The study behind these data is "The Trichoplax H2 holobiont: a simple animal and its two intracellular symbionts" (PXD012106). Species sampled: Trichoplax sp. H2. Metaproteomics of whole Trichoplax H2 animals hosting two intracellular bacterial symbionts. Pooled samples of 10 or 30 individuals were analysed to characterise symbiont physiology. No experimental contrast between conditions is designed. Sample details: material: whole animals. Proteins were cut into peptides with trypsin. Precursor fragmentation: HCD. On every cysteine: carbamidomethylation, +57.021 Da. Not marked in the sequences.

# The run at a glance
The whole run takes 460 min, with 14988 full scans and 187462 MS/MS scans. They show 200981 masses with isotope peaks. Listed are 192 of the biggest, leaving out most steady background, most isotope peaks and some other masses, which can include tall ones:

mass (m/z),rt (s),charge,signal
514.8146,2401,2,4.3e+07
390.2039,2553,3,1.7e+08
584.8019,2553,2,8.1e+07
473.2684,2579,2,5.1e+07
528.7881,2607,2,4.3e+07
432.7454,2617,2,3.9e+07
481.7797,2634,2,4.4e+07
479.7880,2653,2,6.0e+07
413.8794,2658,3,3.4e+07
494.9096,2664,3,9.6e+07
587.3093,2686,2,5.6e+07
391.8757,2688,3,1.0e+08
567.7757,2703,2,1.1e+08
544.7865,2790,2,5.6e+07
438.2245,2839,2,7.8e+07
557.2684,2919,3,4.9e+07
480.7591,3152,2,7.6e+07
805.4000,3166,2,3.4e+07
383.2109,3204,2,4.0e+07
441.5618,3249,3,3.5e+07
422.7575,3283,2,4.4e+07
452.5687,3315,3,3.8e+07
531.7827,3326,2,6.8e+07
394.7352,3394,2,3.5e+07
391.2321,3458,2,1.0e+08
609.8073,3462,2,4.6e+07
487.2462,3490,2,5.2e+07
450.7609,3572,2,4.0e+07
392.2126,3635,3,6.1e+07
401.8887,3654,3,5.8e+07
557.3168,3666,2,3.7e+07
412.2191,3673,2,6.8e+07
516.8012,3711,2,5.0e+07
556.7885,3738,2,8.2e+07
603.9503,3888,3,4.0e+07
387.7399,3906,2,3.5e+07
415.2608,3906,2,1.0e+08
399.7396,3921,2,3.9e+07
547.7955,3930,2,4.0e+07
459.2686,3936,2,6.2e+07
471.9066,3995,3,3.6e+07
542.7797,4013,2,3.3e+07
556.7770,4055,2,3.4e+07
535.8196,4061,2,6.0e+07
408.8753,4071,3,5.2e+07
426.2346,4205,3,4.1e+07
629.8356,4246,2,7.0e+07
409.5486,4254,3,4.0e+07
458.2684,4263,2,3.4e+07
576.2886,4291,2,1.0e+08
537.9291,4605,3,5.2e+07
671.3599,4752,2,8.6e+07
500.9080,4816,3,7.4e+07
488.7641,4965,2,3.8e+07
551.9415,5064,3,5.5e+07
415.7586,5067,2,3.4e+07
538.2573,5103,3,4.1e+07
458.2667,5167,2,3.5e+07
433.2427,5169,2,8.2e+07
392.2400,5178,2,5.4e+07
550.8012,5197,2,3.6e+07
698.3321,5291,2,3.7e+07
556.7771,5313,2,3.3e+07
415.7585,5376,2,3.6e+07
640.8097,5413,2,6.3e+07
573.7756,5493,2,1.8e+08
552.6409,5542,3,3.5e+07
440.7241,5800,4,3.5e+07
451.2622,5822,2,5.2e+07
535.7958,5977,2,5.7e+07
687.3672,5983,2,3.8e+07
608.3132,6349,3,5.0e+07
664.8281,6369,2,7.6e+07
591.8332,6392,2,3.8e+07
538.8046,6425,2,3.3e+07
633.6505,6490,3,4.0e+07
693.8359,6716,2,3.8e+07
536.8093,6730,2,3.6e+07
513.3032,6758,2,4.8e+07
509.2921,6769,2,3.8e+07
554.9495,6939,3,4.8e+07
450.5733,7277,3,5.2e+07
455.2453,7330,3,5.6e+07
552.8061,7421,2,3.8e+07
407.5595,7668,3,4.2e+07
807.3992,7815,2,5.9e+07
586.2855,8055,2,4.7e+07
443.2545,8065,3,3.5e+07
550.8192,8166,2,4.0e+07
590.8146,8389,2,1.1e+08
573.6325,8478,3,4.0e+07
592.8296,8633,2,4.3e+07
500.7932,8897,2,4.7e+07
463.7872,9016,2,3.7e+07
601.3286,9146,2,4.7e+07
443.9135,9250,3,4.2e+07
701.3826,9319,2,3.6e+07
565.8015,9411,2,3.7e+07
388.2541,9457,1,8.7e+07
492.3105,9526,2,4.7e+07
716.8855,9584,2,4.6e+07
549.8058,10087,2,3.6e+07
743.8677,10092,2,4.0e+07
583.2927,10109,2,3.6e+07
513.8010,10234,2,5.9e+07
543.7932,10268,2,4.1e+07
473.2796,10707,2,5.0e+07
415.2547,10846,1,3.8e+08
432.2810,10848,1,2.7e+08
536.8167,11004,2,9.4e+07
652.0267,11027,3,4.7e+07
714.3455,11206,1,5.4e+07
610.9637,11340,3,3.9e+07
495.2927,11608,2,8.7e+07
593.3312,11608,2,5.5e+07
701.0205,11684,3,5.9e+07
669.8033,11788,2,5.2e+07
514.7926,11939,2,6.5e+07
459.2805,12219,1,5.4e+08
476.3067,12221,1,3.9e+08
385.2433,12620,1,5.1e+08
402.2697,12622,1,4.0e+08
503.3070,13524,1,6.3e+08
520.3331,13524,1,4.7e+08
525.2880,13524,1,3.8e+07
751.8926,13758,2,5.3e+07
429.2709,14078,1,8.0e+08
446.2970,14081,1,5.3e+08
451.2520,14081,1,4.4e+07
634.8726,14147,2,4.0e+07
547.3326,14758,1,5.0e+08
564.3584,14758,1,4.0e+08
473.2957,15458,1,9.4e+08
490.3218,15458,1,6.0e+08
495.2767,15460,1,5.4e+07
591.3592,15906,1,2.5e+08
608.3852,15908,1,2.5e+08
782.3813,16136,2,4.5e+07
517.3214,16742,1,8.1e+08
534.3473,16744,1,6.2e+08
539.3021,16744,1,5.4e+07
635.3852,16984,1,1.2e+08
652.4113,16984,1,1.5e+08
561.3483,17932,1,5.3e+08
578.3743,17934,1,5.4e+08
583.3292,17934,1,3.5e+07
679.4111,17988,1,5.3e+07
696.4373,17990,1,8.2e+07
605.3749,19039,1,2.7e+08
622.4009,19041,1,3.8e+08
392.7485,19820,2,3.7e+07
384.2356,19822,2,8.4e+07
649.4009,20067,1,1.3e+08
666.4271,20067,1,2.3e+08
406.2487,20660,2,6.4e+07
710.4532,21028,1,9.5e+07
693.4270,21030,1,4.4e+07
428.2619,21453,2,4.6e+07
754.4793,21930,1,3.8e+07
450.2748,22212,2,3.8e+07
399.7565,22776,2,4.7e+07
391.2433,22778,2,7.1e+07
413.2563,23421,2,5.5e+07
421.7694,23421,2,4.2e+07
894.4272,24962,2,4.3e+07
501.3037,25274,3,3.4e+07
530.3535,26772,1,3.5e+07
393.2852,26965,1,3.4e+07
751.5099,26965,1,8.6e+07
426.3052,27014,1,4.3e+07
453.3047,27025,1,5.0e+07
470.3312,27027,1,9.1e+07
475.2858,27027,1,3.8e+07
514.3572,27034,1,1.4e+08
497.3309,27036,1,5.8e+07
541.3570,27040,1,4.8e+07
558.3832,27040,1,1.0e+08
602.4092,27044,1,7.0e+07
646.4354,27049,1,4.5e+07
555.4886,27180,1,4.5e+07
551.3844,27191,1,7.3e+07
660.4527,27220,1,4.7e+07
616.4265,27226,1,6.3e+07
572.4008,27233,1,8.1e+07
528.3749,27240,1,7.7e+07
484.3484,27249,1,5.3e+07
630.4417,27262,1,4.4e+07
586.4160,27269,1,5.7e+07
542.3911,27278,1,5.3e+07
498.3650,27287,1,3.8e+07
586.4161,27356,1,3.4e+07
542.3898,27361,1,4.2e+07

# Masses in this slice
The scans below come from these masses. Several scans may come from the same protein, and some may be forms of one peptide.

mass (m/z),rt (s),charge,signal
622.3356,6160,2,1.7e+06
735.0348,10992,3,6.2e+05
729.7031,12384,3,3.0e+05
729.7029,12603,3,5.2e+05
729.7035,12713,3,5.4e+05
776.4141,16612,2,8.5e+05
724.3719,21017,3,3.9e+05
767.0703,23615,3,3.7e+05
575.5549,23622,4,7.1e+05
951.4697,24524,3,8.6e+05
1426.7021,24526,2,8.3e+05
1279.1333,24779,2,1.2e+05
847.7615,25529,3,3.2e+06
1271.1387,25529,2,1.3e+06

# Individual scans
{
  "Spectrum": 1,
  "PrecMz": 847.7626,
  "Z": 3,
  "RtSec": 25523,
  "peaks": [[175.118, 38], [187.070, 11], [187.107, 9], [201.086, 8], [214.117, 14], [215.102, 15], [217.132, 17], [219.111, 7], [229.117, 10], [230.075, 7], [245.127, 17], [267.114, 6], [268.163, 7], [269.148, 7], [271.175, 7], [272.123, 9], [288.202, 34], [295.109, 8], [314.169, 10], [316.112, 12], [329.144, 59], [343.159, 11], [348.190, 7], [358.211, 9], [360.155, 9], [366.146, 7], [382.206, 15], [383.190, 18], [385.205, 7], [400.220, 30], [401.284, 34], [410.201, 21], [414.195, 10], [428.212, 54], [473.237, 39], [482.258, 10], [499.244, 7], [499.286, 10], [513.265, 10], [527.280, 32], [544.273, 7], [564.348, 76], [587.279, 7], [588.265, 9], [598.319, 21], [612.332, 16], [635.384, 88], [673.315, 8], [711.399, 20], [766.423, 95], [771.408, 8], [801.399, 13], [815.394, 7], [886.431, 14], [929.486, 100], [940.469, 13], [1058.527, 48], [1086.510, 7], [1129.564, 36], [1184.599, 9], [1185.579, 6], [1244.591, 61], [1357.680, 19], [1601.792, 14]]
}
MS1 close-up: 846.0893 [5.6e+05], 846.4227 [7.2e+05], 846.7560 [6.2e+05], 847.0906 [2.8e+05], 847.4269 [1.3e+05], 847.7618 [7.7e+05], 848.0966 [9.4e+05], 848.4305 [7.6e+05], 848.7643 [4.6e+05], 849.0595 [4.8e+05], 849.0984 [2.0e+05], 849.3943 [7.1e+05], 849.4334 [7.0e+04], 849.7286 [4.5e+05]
Peaks accounted for:
y1: 175.118
y2: 288.202
y3: 401.284
y4: 564.348
y5: 635.384
y6: 766.423
y7: 929.486
y8: 1058.527
y9: 1129.564
y10: 1244.591
y11: 1357.680
y13: 1601.792
y13++: 801.399
b3: 214.117
b4: 329.144
b5: 428.212
b6: 527.280
b7: 598.319
b8: 711.399
b10: 940.469
b12: 1184.599
y2-NH3: 271.175
b5-H2O: 410.201
a5: 400.220
a6: 499.286
internal DA: 187.070
internal VD-CO: 187.107
internal AE: 201.086
internal VD: 215.102
internal PF-CO: 217.132
internal LD: 229.117
internal ND: 230.075
internal PF: 245.127
internal YM-CO: 267.114
internal GVD: 272.123
internal YM: 295.109
internal VDV: 314.169
internal DAE: 316.112
internal LND: 343.159
internal AYL: 348.190
internal PFL: 358.211
internal DPF: 360.155
internal YMA: 366.146
internal DVVA: 385.205
internal ALND: 414.195
internal DPFL: 473.237
internal PFLDA: 544.273
internal PFLDAE: 673.315
Proposed peptide: GGVDVVALNDPFLDAEYMAYLLR (99%)

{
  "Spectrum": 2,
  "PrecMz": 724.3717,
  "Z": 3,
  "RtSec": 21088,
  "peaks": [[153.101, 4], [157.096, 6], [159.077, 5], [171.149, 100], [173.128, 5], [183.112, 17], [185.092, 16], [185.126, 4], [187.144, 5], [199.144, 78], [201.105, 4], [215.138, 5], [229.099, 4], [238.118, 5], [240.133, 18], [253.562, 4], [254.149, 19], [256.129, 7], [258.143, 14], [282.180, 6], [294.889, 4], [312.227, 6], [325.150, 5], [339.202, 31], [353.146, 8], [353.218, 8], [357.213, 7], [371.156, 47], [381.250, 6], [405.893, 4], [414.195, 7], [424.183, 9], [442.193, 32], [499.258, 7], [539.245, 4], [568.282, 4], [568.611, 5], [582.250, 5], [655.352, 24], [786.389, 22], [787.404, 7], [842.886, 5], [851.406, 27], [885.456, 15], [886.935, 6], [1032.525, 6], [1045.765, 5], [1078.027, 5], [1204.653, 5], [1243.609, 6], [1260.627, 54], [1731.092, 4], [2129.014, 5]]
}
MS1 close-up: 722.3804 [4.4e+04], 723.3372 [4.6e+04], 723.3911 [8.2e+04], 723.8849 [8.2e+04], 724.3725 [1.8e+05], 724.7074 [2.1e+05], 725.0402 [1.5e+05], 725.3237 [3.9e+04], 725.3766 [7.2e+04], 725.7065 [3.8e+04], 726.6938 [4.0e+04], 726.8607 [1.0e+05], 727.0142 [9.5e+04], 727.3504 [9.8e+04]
Peaks accounted for:
y4: 499.258
y6: 655.352
y7: 786.389
y8: 885.456
y9: 1032.525
y11: 1260.627
y16++: 851.406
y17++: 886.935
b2: 199.144
b3: 312.227
y11-NH3: 1243.609
y16-NH3++: 842.886
b4-H2O: 381.250
a2: 171.149
internal GV: 157.096
internal SA: 159.077
internal PS: 185.092
internal PM-CO: 201.105
internal PM: 229.099
internal SAP-H2O: 238.118
internal SAP: 256.129
internal PSAD: 371.156
internal PSADA: 442.193
internal PSADAP: 539.245
Proposed peptide: VVISAPSADAPMFVMGVNHTK (99%)

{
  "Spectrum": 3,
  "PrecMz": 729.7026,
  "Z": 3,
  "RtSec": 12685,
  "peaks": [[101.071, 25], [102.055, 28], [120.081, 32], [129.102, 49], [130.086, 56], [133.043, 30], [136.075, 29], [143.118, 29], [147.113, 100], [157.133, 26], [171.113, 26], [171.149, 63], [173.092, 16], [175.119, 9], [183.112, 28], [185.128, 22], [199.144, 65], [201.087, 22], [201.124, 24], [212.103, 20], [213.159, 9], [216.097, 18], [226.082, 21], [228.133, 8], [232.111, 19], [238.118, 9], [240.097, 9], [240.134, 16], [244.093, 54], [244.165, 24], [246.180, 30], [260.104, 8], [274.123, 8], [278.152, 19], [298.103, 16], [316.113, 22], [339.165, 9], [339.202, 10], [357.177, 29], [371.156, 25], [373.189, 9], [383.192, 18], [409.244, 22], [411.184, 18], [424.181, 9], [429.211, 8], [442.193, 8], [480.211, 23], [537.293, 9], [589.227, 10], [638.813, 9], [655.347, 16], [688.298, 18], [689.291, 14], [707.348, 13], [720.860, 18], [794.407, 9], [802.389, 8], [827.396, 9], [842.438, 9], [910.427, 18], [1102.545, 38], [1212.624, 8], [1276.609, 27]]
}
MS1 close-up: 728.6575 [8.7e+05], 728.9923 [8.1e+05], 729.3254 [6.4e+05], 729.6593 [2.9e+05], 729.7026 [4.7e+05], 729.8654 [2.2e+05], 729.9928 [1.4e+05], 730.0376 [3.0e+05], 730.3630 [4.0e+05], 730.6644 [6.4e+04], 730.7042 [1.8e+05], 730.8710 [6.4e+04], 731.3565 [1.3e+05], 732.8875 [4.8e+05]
Against scan 2, this peptide measures about 15.99 Da heavier. The peaks in common include scan 2's b2 and y6. Shifted by that mass: that scan's y7 to 802.389, y11 to 1276.609.
Peaks accounted for:
y1: 147.113
y6: 655.347
y7: 802.389
y11: 1276.609
y11++: 638.813
b2: 199.144
y1-H2O: 129.102
y1-NH3: 130.086
y11-CH4SO: 1212.624
a2: 171.149
internal PSAD: 371.156
internal PSADA: 442.193
F immonium: 120.081
Proposed peptide: VVISAPSADAPMFVM[+15.9949]GVNHTK (85%) / other (15%)
Probably co-isolated: EADLCVLAENCDEQQYVK, 3+, precursor 728.66. Ions: b2 201.087, y2 246.180, b3 316.113, y3 409.244, b5 589.227, b6 688.298, y6 794.407

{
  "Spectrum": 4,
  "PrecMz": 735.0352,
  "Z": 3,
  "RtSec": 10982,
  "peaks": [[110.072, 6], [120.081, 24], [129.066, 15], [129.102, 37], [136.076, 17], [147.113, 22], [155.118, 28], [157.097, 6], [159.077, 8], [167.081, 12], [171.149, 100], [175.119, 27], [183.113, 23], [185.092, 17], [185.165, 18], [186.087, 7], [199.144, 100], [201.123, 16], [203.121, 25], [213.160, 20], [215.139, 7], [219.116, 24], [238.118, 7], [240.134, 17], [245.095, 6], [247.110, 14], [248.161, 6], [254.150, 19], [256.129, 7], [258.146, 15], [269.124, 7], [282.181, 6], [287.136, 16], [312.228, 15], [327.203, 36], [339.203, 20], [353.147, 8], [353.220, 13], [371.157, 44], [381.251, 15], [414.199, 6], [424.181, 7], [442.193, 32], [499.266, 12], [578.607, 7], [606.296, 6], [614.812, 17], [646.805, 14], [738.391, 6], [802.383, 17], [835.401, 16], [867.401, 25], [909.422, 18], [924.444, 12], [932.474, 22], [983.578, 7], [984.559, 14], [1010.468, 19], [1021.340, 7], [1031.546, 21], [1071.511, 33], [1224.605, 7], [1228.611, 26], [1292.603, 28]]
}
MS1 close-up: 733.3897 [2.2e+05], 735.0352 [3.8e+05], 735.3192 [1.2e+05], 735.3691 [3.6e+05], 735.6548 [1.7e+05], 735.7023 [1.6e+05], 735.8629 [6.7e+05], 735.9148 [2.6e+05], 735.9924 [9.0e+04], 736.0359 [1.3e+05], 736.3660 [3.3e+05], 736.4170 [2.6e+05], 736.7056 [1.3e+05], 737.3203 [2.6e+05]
Relative to scan 3, this peptide measures about 16.00 Da heavier. Shared peaks include scan 3's b2, y1 and y7. Moved by the same mass, divided by the ion's charge: scan 3's y11 to 1292.603, y11++ to 646.805.
Peaks accounted for:
y1: 147.113
y2: 248.161
y4: 499.266
y7: 802.383
y11: 1292.603
y11++: 646.805
y16++: 867.401
b2: 199.144
b3: 312.228
y1-H2O: 129.102
y7-CH4SO: 738.391
y11-CH4SO: 1228.611
y11-CH4SO++: 614.812
y16-CH4SO++: 835.401
b4-H2O: 381.251
a2: 171.149
internal SAP-H2O: 238.118
internal SAP: 256.129
internal PSAD: 371.157
internal PSADA: 442.193
H immonium: 110.072
F immonium: 120.081
Proposed peptide: VVISAPSADAPM[+15.9949]FVM[+15.9949]GVNHTK (90%)

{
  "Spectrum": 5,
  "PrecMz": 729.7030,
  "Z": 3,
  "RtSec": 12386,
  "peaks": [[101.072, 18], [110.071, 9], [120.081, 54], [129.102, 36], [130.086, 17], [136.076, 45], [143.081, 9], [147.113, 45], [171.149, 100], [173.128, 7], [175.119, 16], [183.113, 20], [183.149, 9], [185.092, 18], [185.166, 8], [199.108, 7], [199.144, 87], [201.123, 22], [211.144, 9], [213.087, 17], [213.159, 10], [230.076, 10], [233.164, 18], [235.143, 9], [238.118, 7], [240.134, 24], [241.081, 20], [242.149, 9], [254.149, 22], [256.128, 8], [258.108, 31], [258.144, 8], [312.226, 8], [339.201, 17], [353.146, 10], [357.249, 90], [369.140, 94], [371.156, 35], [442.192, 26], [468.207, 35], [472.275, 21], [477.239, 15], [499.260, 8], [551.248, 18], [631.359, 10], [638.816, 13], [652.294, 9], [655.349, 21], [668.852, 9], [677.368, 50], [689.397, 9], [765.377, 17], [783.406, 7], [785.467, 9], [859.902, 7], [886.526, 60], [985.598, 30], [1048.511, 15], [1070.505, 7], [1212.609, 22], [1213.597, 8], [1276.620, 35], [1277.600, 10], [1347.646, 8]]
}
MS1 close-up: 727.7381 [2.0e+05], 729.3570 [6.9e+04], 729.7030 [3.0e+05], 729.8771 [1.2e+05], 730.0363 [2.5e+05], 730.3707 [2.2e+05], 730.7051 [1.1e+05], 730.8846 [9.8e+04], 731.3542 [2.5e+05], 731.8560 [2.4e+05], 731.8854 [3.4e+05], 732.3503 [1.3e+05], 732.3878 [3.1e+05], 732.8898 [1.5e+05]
Same precursor as scan 3, but 5 min earlier. Recurring here: that scan's b2, y1, y6, y11 and y11++.
Peaks accounted for:
y1: 147.113
y4: 499.260
y6: 655.349
y9: 1048.511
y11: 1276.620
y11++: 638.816
y12: 1347.646
b2: 199.144
b3: 312.226
y1-H2O: 129.102
y1-NH3: 130.086
y11-CH4SO: 1212.609
a2: 171.149
internal SAP-H2O: 238.118
internal SAP: 256.128
internal ADA: 258.108
internal PSAD: 371.156
internal PSADA: 442.192
H immonium: 110.071
F immonium: 120.081
Proposed peptide: VVISAPSADAPMFVM[+15.9949]GVNHTK (85%) / other (15%)

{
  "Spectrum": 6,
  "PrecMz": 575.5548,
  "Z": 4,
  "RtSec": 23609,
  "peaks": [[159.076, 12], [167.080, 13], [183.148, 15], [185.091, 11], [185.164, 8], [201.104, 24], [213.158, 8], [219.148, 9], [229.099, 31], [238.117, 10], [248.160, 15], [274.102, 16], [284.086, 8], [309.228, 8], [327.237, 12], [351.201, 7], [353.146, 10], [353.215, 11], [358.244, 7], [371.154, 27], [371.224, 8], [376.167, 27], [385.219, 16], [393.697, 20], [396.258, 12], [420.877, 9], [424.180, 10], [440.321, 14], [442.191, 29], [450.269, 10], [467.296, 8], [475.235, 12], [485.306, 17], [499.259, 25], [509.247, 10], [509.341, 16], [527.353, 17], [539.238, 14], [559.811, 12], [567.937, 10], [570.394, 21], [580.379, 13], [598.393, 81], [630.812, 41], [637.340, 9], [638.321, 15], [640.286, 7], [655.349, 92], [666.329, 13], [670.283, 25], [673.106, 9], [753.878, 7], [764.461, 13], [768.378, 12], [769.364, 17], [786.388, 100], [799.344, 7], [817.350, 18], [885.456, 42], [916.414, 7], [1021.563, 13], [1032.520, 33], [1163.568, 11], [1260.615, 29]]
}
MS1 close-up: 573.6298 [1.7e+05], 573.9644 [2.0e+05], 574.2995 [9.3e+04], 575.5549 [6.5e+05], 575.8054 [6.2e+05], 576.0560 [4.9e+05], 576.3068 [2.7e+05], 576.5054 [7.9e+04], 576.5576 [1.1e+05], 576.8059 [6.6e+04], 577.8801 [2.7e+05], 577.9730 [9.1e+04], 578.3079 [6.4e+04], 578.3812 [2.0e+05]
Relative to scan 2, this peptide measures about 128.10 Da heavier. Shared peaks include scan 2's y4, y6, y7, y8, y9 and y11. Moved by the same mass: that scan's b2 to 327.237 (b3 here), b3 to 440.321 (b4 here).
Peaks accounted for:
y2: 248.160
y3: 385.219
y4: 499.259
y6: 655.349
y7: 786.388
y7++: 393.697
y8: 885.456
y9: 1032.520
y10: 1163.568
y11: 1260.615
y11++: 630.812
y11+++: 420.877
y12++: 666.329
y16+++: 567.937
b3: 327.237
b4: 440.321
b5: 527.353
b6: 598.393
y6-H2O: 637.340
y6-NH3: 638.321
y7-H2O: 768.378
y7-NH3: 769.364
b3-H2O: 309.228
b5-H2O: 509.341
b6-H2O: 580.379
b8-H2O: 764.461
b11-H2O: 1021.563
b12-H2O++: 559.811
a6: 570.394
internal SA: 159.076
internal PS-H2O: 167.080
internal PS: 185.091
internal VI-CO: 185.164
internal PM-CO: 201.104
internal VI: 213.158
internal PM: 229.099
internal SAD: 274.102
internal PSAD: 371.154
internal VISA: 371.224
internal PMF: 376.167
internal PSADA: 442.191
internal PMFV: 475.235
Proposed peptide: KVVISAPSADAPMFVMGVNHTK (99%)

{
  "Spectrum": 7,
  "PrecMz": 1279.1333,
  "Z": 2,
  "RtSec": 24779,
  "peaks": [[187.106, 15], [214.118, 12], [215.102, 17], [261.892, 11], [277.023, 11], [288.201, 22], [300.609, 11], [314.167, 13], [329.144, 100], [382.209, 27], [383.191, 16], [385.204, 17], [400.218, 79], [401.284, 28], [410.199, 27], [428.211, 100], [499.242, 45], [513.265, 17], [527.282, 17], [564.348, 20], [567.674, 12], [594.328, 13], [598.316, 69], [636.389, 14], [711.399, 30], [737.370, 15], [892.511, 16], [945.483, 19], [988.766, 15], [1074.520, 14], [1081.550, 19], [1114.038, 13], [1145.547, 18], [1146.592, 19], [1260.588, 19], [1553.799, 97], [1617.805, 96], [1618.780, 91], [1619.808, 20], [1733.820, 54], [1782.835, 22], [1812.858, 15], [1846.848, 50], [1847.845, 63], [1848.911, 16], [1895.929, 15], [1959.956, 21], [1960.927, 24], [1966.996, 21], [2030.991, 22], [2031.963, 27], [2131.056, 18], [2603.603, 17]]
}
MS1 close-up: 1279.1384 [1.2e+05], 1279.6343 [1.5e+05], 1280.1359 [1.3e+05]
Compared with scan 1, this peptide measures about 15.99 Da heavier. The peaks in common include that scan's b4, b5, b6, b7, b8, y2, y3 and y4. Shifted by that mass: scan 1's y7 to 945.483, y8 to 1074.520, y9 to 1145.547, y10 to 1260.588, y13 to 1617.805.
Peaks accounted for:
y2: 288.201
y3: 401.284
y4: 564.348
y7: 945.483
y8: 1074.520
y9: 1145.547
y10: 1260.588
y13: 1617.805
y15: 1846.848
y16: 1959.956
y17: 2030.991
b3: 214.118
b4: 329.144
b5: 428.211
b6: 527.282
b7: 598.316
b8: 711.399
y13-CH4SO: 1553.799
b5-H2O: 410.199
a5: 400.218
internal VD-CO: 187.106
internal VD: 215.102
internal VDV: 314.167
internal DVVA: 385.204
y15 M+1: 1847.845
Proposed peptide: GGVDVVALNDPFLDAEYM[+15.9949]AYLLR (99%)

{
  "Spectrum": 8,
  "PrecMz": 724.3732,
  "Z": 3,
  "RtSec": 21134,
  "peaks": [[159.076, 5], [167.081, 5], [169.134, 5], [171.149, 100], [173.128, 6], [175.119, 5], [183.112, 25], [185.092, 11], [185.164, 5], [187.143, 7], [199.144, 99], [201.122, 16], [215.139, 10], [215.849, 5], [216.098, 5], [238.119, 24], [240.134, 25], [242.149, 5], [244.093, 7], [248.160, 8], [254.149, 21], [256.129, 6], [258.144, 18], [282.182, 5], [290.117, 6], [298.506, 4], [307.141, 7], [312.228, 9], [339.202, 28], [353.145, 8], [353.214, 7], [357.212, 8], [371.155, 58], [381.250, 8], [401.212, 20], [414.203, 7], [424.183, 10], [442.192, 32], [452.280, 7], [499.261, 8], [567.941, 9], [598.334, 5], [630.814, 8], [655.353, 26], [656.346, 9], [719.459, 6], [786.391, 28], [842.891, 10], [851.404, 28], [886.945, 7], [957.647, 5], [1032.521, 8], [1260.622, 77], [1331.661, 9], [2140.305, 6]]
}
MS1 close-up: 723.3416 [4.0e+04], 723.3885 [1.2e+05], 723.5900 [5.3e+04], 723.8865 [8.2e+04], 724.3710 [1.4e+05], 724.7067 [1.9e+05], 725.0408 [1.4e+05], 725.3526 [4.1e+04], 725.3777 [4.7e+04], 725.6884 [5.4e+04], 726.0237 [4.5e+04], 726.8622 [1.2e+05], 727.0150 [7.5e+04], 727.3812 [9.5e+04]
The same precursor as scan 2. Shared peaks include scan 2's b2, b3, y4, y6, y7, y9, y11 and y16++.
Peaks accounted for:
y2: 248.160
y4: 499.261
y5: 598.334
y6: 655.353
y7: 786.391
y9: 1032.521
y11: 1260.622
y11++: 630.814
y12: 1331.661
y16++: 851.404
b2: 199.144
b3: 312.228
y16-NH3++: 842.891
b4-H2O: 381.250
a2: 171.149
internal SA: 159.076
internal PS-H2O: 167.081
internal IS-CO: 173.128
internal IS-H2O: 183.112
internal PS: 185.092
internal IS: 201.122
internal SAP-H2O: 238.119
internal SAP: 256.129
internal PSAD: 371.155
internal PSADA: 442.192
Proposed peptide: VVISAPSADAPMFVMGVNHTK (99%)

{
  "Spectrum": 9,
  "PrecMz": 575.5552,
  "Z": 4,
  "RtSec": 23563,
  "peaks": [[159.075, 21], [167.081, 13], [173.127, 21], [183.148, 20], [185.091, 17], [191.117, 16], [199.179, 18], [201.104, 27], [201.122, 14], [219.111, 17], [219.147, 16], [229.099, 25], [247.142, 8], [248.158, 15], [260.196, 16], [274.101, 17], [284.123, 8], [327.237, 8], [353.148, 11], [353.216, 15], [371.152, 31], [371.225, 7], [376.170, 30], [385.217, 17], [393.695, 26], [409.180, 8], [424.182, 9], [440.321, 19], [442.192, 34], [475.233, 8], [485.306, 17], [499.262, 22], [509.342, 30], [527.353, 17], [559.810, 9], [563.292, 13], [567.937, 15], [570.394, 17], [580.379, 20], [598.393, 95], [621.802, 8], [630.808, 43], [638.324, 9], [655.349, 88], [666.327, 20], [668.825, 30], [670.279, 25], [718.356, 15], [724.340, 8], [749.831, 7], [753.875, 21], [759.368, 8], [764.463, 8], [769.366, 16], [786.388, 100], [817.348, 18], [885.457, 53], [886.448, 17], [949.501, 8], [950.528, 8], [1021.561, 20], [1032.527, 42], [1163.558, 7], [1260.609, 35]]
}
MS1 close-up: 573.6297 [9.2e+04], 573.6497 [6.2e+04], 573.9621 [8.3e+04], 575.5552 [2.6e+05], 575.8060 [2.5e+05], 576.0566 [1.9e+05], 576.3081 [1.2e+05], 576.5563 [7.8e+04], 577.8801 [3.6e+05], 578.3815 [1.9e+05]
Same precursor as scan 6. Recurring here: scan 6's y7++, y8, y9, y10, y11, y11++, y12++ and y16+++.
Peaks accounted for:
y2: 248.158
y3: 385.217
y4: 499.262
y6: 655.349
y7: 786.388
y7++: 393.695
y8: 885.457
y9: 1032.527
y10: 1163.558
y11: 1260.609
y11++: 630.808
y12++: 666.327
y14++: 759.368
y16+++: 567.937
b3: 327.237
b4: 440.321
b5: 527.353
b6: 598.393
b21+++: 718.356
y6-NH3: 638.324
y7-NH3: 769.366
y11-H2O++: 621.802
b5-H2O: 509.342
b6-H2O: 580.379
b8-H2O: 764.463
b10-H2O: 950.528
b11-H2O: 1021.561
b12-H2O++: 559.810
a6: 570.394
internal SA: 159.075
internal PS-H2O: 167.081
internal IS-CO: 173.127
internal PS: 185.091
internal PM-CO: 201.104
internal IS: 201.122
internal FV-CO: 219.147
internal PM: 229.099
internal FV: 247.142
internal SAD: 274.101
internal DAP: 284.123
internal PSAD: 371.152
internal VISA: 371.225
internal PMF: 376.170
internal PSADA: 442.192
internal PMFV: 475.233
Proposed peptide: KVVISAPSADAPMFVMGVNHTK (99%)

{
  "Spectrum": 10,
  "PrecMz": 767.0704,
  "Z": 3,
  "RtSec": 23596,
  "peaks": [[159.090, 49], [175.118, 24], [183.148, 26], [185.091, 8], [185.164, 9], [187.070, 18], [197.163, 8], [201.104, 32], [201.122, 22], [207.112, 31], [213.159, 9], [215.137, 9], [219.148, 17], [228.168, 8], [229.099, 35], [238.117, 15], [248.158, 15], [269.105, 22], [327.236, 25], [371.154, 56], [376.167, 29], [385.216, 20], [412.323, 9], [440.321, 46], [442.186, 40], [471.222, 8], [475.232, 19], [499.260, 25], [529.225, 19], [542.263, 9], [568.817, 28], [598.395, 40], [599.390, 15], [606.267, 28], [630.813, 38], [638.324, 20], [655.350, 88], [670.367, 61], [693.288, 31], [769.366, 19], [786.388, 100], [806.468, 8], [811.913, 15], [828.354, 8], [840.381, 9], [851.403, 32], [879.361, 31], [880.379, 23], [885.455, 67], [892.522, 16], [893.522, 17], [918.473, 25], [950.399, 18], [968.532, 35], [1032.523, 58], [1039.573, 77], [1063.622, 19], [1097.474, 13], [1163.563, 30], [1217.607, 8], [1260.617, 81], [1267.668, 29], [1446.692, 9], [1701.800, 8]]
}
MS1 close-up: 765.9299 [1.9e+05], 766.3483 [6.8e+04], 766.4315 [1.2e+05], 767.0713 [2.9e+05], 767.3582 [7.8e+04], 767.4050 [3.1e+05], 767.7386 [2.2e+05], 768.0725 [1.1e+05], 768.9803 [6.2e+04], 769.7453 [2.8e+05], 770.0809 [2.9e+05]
The same neutral mass as scan 6, at another charge and at about the same time. Recurring here: scan 6's y4, y6, y7, y8, y9, y10, y11 and y11++.
Peaks accounted for:
y2: 248.158
y3: 385.216
y4: 499.260
y6: 655.350
y7: 786.388
y8: 885.455
y9: 1032.523
y10: 1163.563
y11: 1260.617
y11++: 630.813
y13: 1446.692
y16: 1701.800
y16++: 851.403
b2: 228.168
b3: 327.236
b4: 440.321
b6: 598.395
b10: 968.532
b11: 1039.573
b12++: 568.817
b13: 1267.668
y6-NH3: 638.324
y7-NH3: 769.366
a4: 412.323
internal PS: 185.091
internal VI-CO: 185.164
internal AD: 187.070
internal PM-CO: 201.104
internal IS: 201.122
internal VI: 213.159
internal PM: 229.099
internal PSAD: 371.154
internal PMF: 376.167
internal PMFV: 475.232
Proposed peptide: KVVISAPSADAPMFVMGVNHTK (99%)

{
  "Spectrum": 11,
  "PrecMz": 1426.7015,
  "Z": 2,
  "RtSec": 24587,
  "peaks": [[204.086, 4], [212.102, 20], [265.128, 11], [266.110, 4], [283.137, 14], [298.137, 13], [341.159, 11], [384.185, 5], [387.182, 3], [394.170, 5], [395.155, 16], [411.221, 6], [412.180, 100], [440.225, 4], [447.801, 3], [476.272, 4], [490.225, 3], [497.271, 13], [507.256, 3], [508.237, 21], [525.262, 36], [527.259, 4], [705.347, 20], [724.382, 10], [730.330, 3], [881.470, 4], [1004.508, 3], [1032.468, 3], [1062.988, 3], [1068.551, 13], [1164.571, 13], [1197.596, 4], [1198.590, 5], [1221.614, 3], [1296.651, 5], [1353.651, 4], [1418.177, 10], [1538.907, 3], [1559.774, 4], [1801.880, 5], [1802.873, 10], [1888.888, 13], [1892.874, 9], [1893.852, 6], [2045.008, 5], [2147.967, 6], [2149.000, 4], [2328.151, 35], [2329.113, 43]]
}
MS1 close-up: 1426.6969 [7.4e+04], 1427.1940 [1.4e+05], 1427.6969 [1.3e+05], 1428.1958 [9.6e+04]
Peaks accounted for:
y4: 476.272
y6: 724.382
y10: 1068.551
y11: 1197.596
y12: 1296.651
y17: 1801.880
y18: 1888.888
y20: 2045.008
y22: 2328.151
y22++: 1164.571
b2: 212.102
b3: 283.137
b4: 412.180
b5: 525.262
b3-H2O: 265.128
b3-NH3: 266.110
b4-H2O: 394.170
b4-NH3: 395.155
b5-H2O: 507.256
b5-NH3: 508.237
a4: 384.185
a5: 497.271
prec-NH3++: 1418.177
internal PAE: 298.137
internal PWG: 341.159
internal PAEI: 411.221
internal PWGV: 440.225
internal PWGVS: 527.259
y17 M+1: 1802.873
Proposed peptide: NPAEIPWGVSGADYVVESTGVFTTLDK (90%)

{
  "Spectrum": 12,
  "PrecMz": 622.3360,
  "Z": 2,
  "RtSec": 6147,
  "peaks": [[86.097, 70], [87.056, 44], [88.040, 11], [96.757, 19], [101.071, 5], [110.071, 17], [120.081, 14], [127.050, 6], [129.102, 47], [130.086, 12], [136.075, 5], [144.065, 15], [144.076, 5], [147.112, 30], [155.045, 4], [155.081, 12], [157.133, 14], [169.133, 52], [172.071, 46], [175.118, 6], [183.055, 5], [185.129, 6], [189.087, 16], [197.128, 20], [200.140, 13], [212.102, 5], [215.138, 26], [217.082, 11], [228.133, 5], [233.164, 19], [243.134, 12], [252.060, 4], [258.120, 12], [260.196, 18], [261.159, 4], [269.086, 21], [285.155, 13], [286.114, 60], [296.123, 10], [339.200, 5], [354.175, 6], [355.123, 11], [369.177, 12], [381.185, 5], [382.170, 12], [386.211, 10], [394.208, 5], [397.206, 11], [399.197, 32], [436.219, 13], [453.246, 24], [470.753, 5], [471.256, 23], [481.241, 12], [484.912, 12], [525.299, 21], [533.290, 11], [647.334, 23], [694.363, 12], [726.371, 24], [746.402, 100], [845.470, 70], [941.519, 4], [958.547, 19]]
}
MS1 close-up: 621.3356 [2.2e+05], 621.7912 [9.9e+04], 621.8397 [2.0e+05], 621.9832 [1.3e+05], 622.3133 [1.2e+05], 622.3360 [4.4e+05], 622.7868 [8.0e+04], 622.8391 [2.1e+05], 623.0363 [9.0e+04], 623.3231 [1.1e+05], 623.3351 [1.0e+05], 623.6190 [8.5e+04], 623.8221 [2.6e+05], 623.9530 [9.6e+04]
Peaks accounted for:
y1: 147.112
y2: 260.196
y5: 533.290
y6: 647.334
y7: 746.402
y8: 845.470
y9: 958.547
b2: 172.071
b3: 286.114
b4: 399.197
y1-H2O: 129.102
y1-NH3: 130.086
y9-NH3: 941.519
b2-NH3: 155.045
b3-NH3: 269.086
b4-H2O: 381.185
b4-NH3: 382.170
b5-NH3: 481.241
a1: 87.056
a2: 144.076
a3: 258.120
internal SE-CO: 189.087
internal NL-CO: 200.140
internal EI-CO: 215.138
internal SE: 217.082
internal NL: 228.133
internal EI: 243.134
internal GNL: 285.155
L/I immonium: 86.097
Proposed peptide: NGNLVVNGSEIK (99%)

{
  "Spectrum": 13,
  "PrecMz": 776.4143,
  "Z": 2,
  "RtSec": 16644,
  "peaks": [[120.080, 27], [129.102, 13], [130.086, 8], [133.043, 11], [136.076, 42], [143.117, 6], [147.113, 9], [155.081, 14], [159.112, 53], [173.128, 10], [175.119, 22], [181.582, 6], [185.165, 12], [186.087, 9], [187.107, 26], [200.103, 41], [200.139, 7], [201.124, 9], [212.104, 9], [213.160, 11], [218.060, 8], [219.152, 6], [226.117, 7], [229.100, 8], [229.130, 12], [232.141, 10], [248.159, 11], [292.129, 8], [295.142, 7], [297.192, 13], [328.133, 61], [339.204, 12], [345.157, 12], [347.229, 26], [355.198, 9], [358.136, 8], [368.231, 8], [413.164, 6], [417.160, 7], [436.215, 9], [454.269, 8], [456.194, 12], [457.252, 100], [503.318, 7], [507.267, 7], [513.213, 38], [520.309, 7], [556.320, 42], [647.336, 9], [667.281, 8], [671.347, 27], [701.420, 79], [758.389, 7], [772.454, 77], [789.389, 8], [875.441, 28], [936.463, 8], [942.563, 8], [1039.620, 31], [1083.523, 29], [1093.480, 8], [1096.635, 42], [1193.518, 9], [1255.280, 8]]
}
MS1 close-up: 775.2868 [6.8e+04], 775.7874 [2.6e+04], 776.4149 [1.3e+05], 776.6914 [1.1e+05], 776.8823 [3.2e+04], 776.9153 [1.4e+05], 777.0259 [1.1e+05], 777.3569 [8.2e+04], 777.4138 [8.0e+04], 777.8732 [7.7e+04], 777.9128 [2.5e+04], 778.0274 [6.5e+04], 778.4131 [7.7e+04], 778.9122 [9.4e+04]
Peaks accounted for: none
Proposed peptide: no confident match
Part of the spectrum fits: SVDDISNLYQTGCGFDVPQGR, 3+, precursor 776.69. Ions: y1 175.119, b2 187.107, y2 232.141, b4 417.160, y4 457.252, y5 556.320, y6 671.347, y8 875.441

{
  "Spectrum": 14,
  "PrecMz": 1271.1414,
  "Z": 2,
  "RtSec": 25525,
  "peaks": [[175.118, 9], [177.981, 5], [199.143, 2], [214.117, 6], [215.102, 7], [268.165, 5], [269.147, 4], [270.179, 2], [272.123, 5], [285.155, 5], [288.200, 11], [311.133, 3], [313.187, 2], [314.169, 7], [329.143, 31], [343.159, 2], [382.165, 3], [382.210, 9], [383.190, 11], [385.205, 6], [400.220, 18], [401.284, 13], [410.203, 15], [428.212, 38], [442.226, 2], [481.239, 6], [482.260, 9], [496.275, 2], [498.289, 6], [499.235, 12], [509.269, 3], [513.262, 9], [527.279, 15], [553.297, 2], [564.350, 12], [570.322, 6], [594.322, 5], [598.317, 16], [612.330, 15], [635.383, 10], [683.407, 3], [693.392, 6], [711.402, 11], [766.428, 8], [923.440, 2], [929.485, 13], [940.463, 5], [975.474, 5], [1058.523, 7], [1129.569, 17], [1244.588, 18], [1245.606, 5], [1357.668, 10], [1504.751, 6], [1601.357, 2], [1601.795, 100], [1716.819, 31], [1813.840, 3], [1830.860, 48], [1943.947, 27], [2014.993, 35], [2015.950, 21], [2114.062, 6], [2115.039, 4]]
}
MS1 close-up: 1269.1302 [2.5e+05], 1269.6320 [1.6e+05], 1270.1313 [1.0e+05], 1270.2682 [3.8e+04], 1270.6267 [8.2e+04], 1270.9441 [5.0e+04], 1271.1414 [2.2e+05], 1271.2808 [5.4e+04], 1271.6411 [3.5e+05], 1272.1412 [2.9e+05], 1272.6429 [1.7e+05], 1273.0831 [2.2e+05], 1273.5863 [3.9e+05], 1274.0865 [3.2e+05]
The same neutral mass as scan 1, in a different charge state and at about the same time. Shared peaks include that scan's y5, y6, y7, y8, y9, y10, y11 and y13.
Peaks accounted for:
y1: 175.118
y2: 288.200
y3: 401.284
y4: 564.350
y5: 635.383
y6: 766.428
y7: 929.485
y8: 1058.523
y9: 1129.569
y10: 1244.588
y11: 1357.668
y12: 1504.751
y13: 1601.795
y14: 1716.819
y15: 1830.860
y16: 1943.947
y17: 2014.993
y18: 2114.062
b3: 214.117
b4: 329.143
b5: 428.212
b6: 527.279
b7: 598.317
b8: 711.402
b10: 940.463
y15-NH3: 1813.840
b4-H2O: 311.133
b5-H2O: 410.203
b6-H2O: 509.269
b8-H2O: 693.392
b10-NH3: 923.440
a5: 400.220
a7: 570.322
a8: 683.407
internal VV: 199.143
internal VD: 215.102
internal VVA: 270.179
internal GVD: 272.123
internal VDV: 314.169
internal LND: 343.159
internal DVVA: 385.205
Proposed peptide: GGVDVVALNDPFLDAEYMAYLLR (99%)

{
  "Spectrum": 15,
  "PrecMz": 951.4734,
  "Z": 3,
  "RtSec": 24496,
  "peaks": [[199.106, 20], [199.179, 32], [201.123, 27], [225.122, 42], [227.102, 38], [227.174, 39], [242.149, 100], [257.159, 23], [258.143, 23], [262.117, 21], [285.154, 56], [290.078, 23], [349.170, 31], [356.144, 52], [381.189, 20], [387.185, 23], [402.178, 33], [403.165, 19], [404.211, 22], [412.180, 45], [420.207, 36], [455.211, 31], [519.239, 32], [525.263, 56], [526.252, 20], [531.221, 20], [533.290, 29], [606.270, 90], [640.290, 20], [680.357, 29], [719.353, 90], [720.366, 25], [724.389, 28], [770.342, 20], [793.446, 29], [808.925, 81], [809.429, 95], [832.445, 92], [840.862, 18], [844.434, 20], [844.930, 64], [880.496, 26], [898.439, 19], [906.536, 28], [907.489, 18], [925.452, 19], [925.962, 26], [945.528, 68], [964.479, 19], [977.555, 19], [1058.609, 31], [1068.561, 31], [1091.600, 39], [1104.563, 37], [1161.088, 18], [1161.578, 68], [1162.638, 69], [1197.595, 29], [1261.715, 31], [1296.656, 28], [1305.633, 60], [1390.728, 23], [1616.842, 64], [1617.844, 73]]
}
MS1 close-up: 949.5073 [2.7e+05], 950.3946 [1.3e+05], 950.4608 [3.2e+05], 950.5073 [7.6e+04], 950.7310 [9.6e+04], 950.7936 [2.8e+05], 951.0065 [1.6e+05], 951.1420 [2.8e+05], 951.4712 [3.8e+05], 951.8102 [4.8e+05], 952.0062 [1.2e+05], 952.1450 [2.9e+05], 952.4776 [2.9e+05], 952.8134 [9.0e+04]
Same neutral mass as scan 11, in a different charge state, but 2 min earlier. Shared peaks include scan 11's b4, b5, y6, y10, y11 and y12.
Peaks accounted for:
y6: 724.389
y10: 1068.561
y11: 1197.595
y12: 1296.656
b4: 412.180
b5: 525.263
b9: 964.479
b12-H2O: 1161.578
Proposed peptide: NPAEIPWGVSGADYVVESTGVFTTLDK (90%)
Probably co-isolated: VGQPEEVANAILFLASDK, 2+, precursor 951.01. Ions: b3 285.154, y3 349.170, y4 420.207, y5 533.290, b6 640.290, y6 680.357, y7 793.446, y9 977.555, y10 1091.600, y11 1162.638, y12 1261.715, y15 1616.842

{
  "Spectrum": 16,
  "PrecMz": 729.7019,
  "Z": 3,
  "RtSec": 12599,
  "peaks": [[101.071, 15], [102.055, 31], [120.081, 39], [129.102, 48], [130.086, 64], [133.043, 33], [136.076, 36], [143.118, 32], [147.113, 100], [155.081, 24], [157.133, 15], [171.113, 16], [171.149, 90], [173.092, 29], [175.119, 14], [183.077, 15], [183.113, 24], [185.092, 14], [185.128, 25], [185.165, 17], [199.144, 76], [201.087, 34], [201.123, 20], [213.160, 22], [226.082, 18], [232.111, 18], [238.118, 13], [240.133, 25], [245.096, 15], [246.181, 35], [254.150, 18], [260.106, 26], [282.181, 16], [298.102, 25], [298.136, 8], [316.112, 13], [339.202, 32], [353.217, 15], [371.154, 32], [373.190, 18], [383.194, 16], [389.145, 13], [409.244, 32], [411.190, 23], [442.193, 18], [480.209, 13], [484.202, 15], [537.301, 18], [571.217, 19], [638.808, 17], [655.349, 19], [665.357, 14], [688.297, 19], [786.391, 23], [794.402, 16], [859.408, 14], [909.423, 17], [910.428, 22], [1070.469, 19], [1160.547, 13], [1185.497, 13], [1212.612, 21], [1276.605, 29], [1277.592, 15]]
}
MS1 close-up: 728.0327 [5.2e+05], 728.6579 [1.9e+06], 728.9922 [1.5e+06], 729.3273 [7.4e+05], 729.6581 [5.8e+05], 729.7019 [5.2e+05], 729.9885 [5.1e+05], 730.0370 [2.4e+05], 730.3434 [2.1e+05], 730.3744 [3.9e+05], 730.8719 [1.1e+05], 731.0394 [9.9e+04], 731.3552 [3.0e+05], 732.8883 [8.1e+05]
The same precursor as scan 3. A modification may sit on another residue here, which would move the fragments between the two sites. The peaks in common include scan 3's b2, y1, y6, y11 and y11++.
Peaks accounted for:
y1: 147.113
y6: 655.349
y7: 786.391
y11: 1276.605
y11++: 638.808
y16++: 859.408
b2: 199.144
y1-H2O: 129.102
y1-NH3: 130.086
y11-CH4SO: 1212.612
a2: 171.149
internal PSAD: 371.154
internal PSADA: 442.193
F immonium: 120.081
Proposed peptide: VVISAPSADAPM[+15.9949]FVMGVNHTK (85%) / other (15%)
Probably co-isolated: EADLCVLAENCDEQQYVK, 3+, precursor 728.66. Ions: b2 201.087, y2 246.181, b3 316.112, y3 409.244, y4 537.301, y5 665.357, b6 688.297, y6 794.402

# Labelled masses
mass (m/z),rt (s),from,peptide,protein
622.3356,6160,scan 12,NGNLVVNGSEIK,Glyceraldehyde-3-phosphate dehydrogenase (B3RZS0)
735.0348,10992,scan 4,VVISAPSADAPM[+15.9949]FVM[+15.9949]GVNHTK,Glyceraldehyde-3-phosphate dehydrogenase (B3RZS0)
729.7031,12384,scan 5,VVISAPSADAPMFVM[+15.9949]GVNHTK,Glyceraldehyde-3-phosphate dehydrogenase (B3RZS0)
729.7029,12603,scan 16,VVISAPSADAPM[+15.9949]FVMGVNHTK,Glyceraldehyde-3-phosphate dehydrogenase (B3RZS0)
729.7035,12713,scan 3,VVISAPSADAPMFVM[+15.9949]GVNHTK,Glyceraldehyde-3-phosphate dehydrogenase (B3RZS0)
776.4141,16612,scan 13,no label,-
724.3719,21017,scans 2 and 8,VVISAPSADAPMFVMGVNHTK,Glyceraldehyde-3-phosphate dehydrogenase (B3RZS0)
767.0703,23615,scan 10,KVVISAPSADAPMFVMGVNHTK,Glyceraldehyde-3-phosphate dehydrogenase (B3RZS0)
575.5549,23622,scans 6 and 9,KVVISAPSADAPMFVMGVNHTK,Glyceraldehyde-3-phosphate dehydrogenase (B3RZS0)
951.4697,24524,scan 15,NPAEIPWGVSGADYVVESTGVFTTLDK,Glyceraldehyde-3-phosphate dehydrogenase (B3RZS0)
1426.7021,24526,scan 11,NPAEIPWGVSGADYVVESTGVFTTLDK,Glyceraldehyde-3-phosphate dehydrogenase (B3RZS0)
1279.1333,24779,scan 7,GGVDVVALNDPFLDAEYM[+15.9949]AYLLR,Glyceraldehyde-3-phosphate dehydrogenase (B3RZS0)
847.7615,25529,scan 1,GGVDVVALNDPFLDAEYMAYLLR,Glyceraldehyde-3-phosphate dehydrogenase (B3RZS0)
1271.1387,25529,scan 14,GGVDVVALNDPFLDAEYMAYLLR,Glyceraldehyde-3-phosphate dehydrogenase (B3RZS0)

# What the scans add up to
- Scans 1, 2, 3, 4, 5, 6, 7, 8, 9, 10, 11, 12, 14, 15 and 16: 5 peptides of Glyceraldehyde-3-phosphate dehydrogenase (TRIADDRAFT_64020, B3RZS0, Trichoplax adhaerens). These scans cover residues 24-46, 62-73, 79-105 and 116-137 of its 334 residues.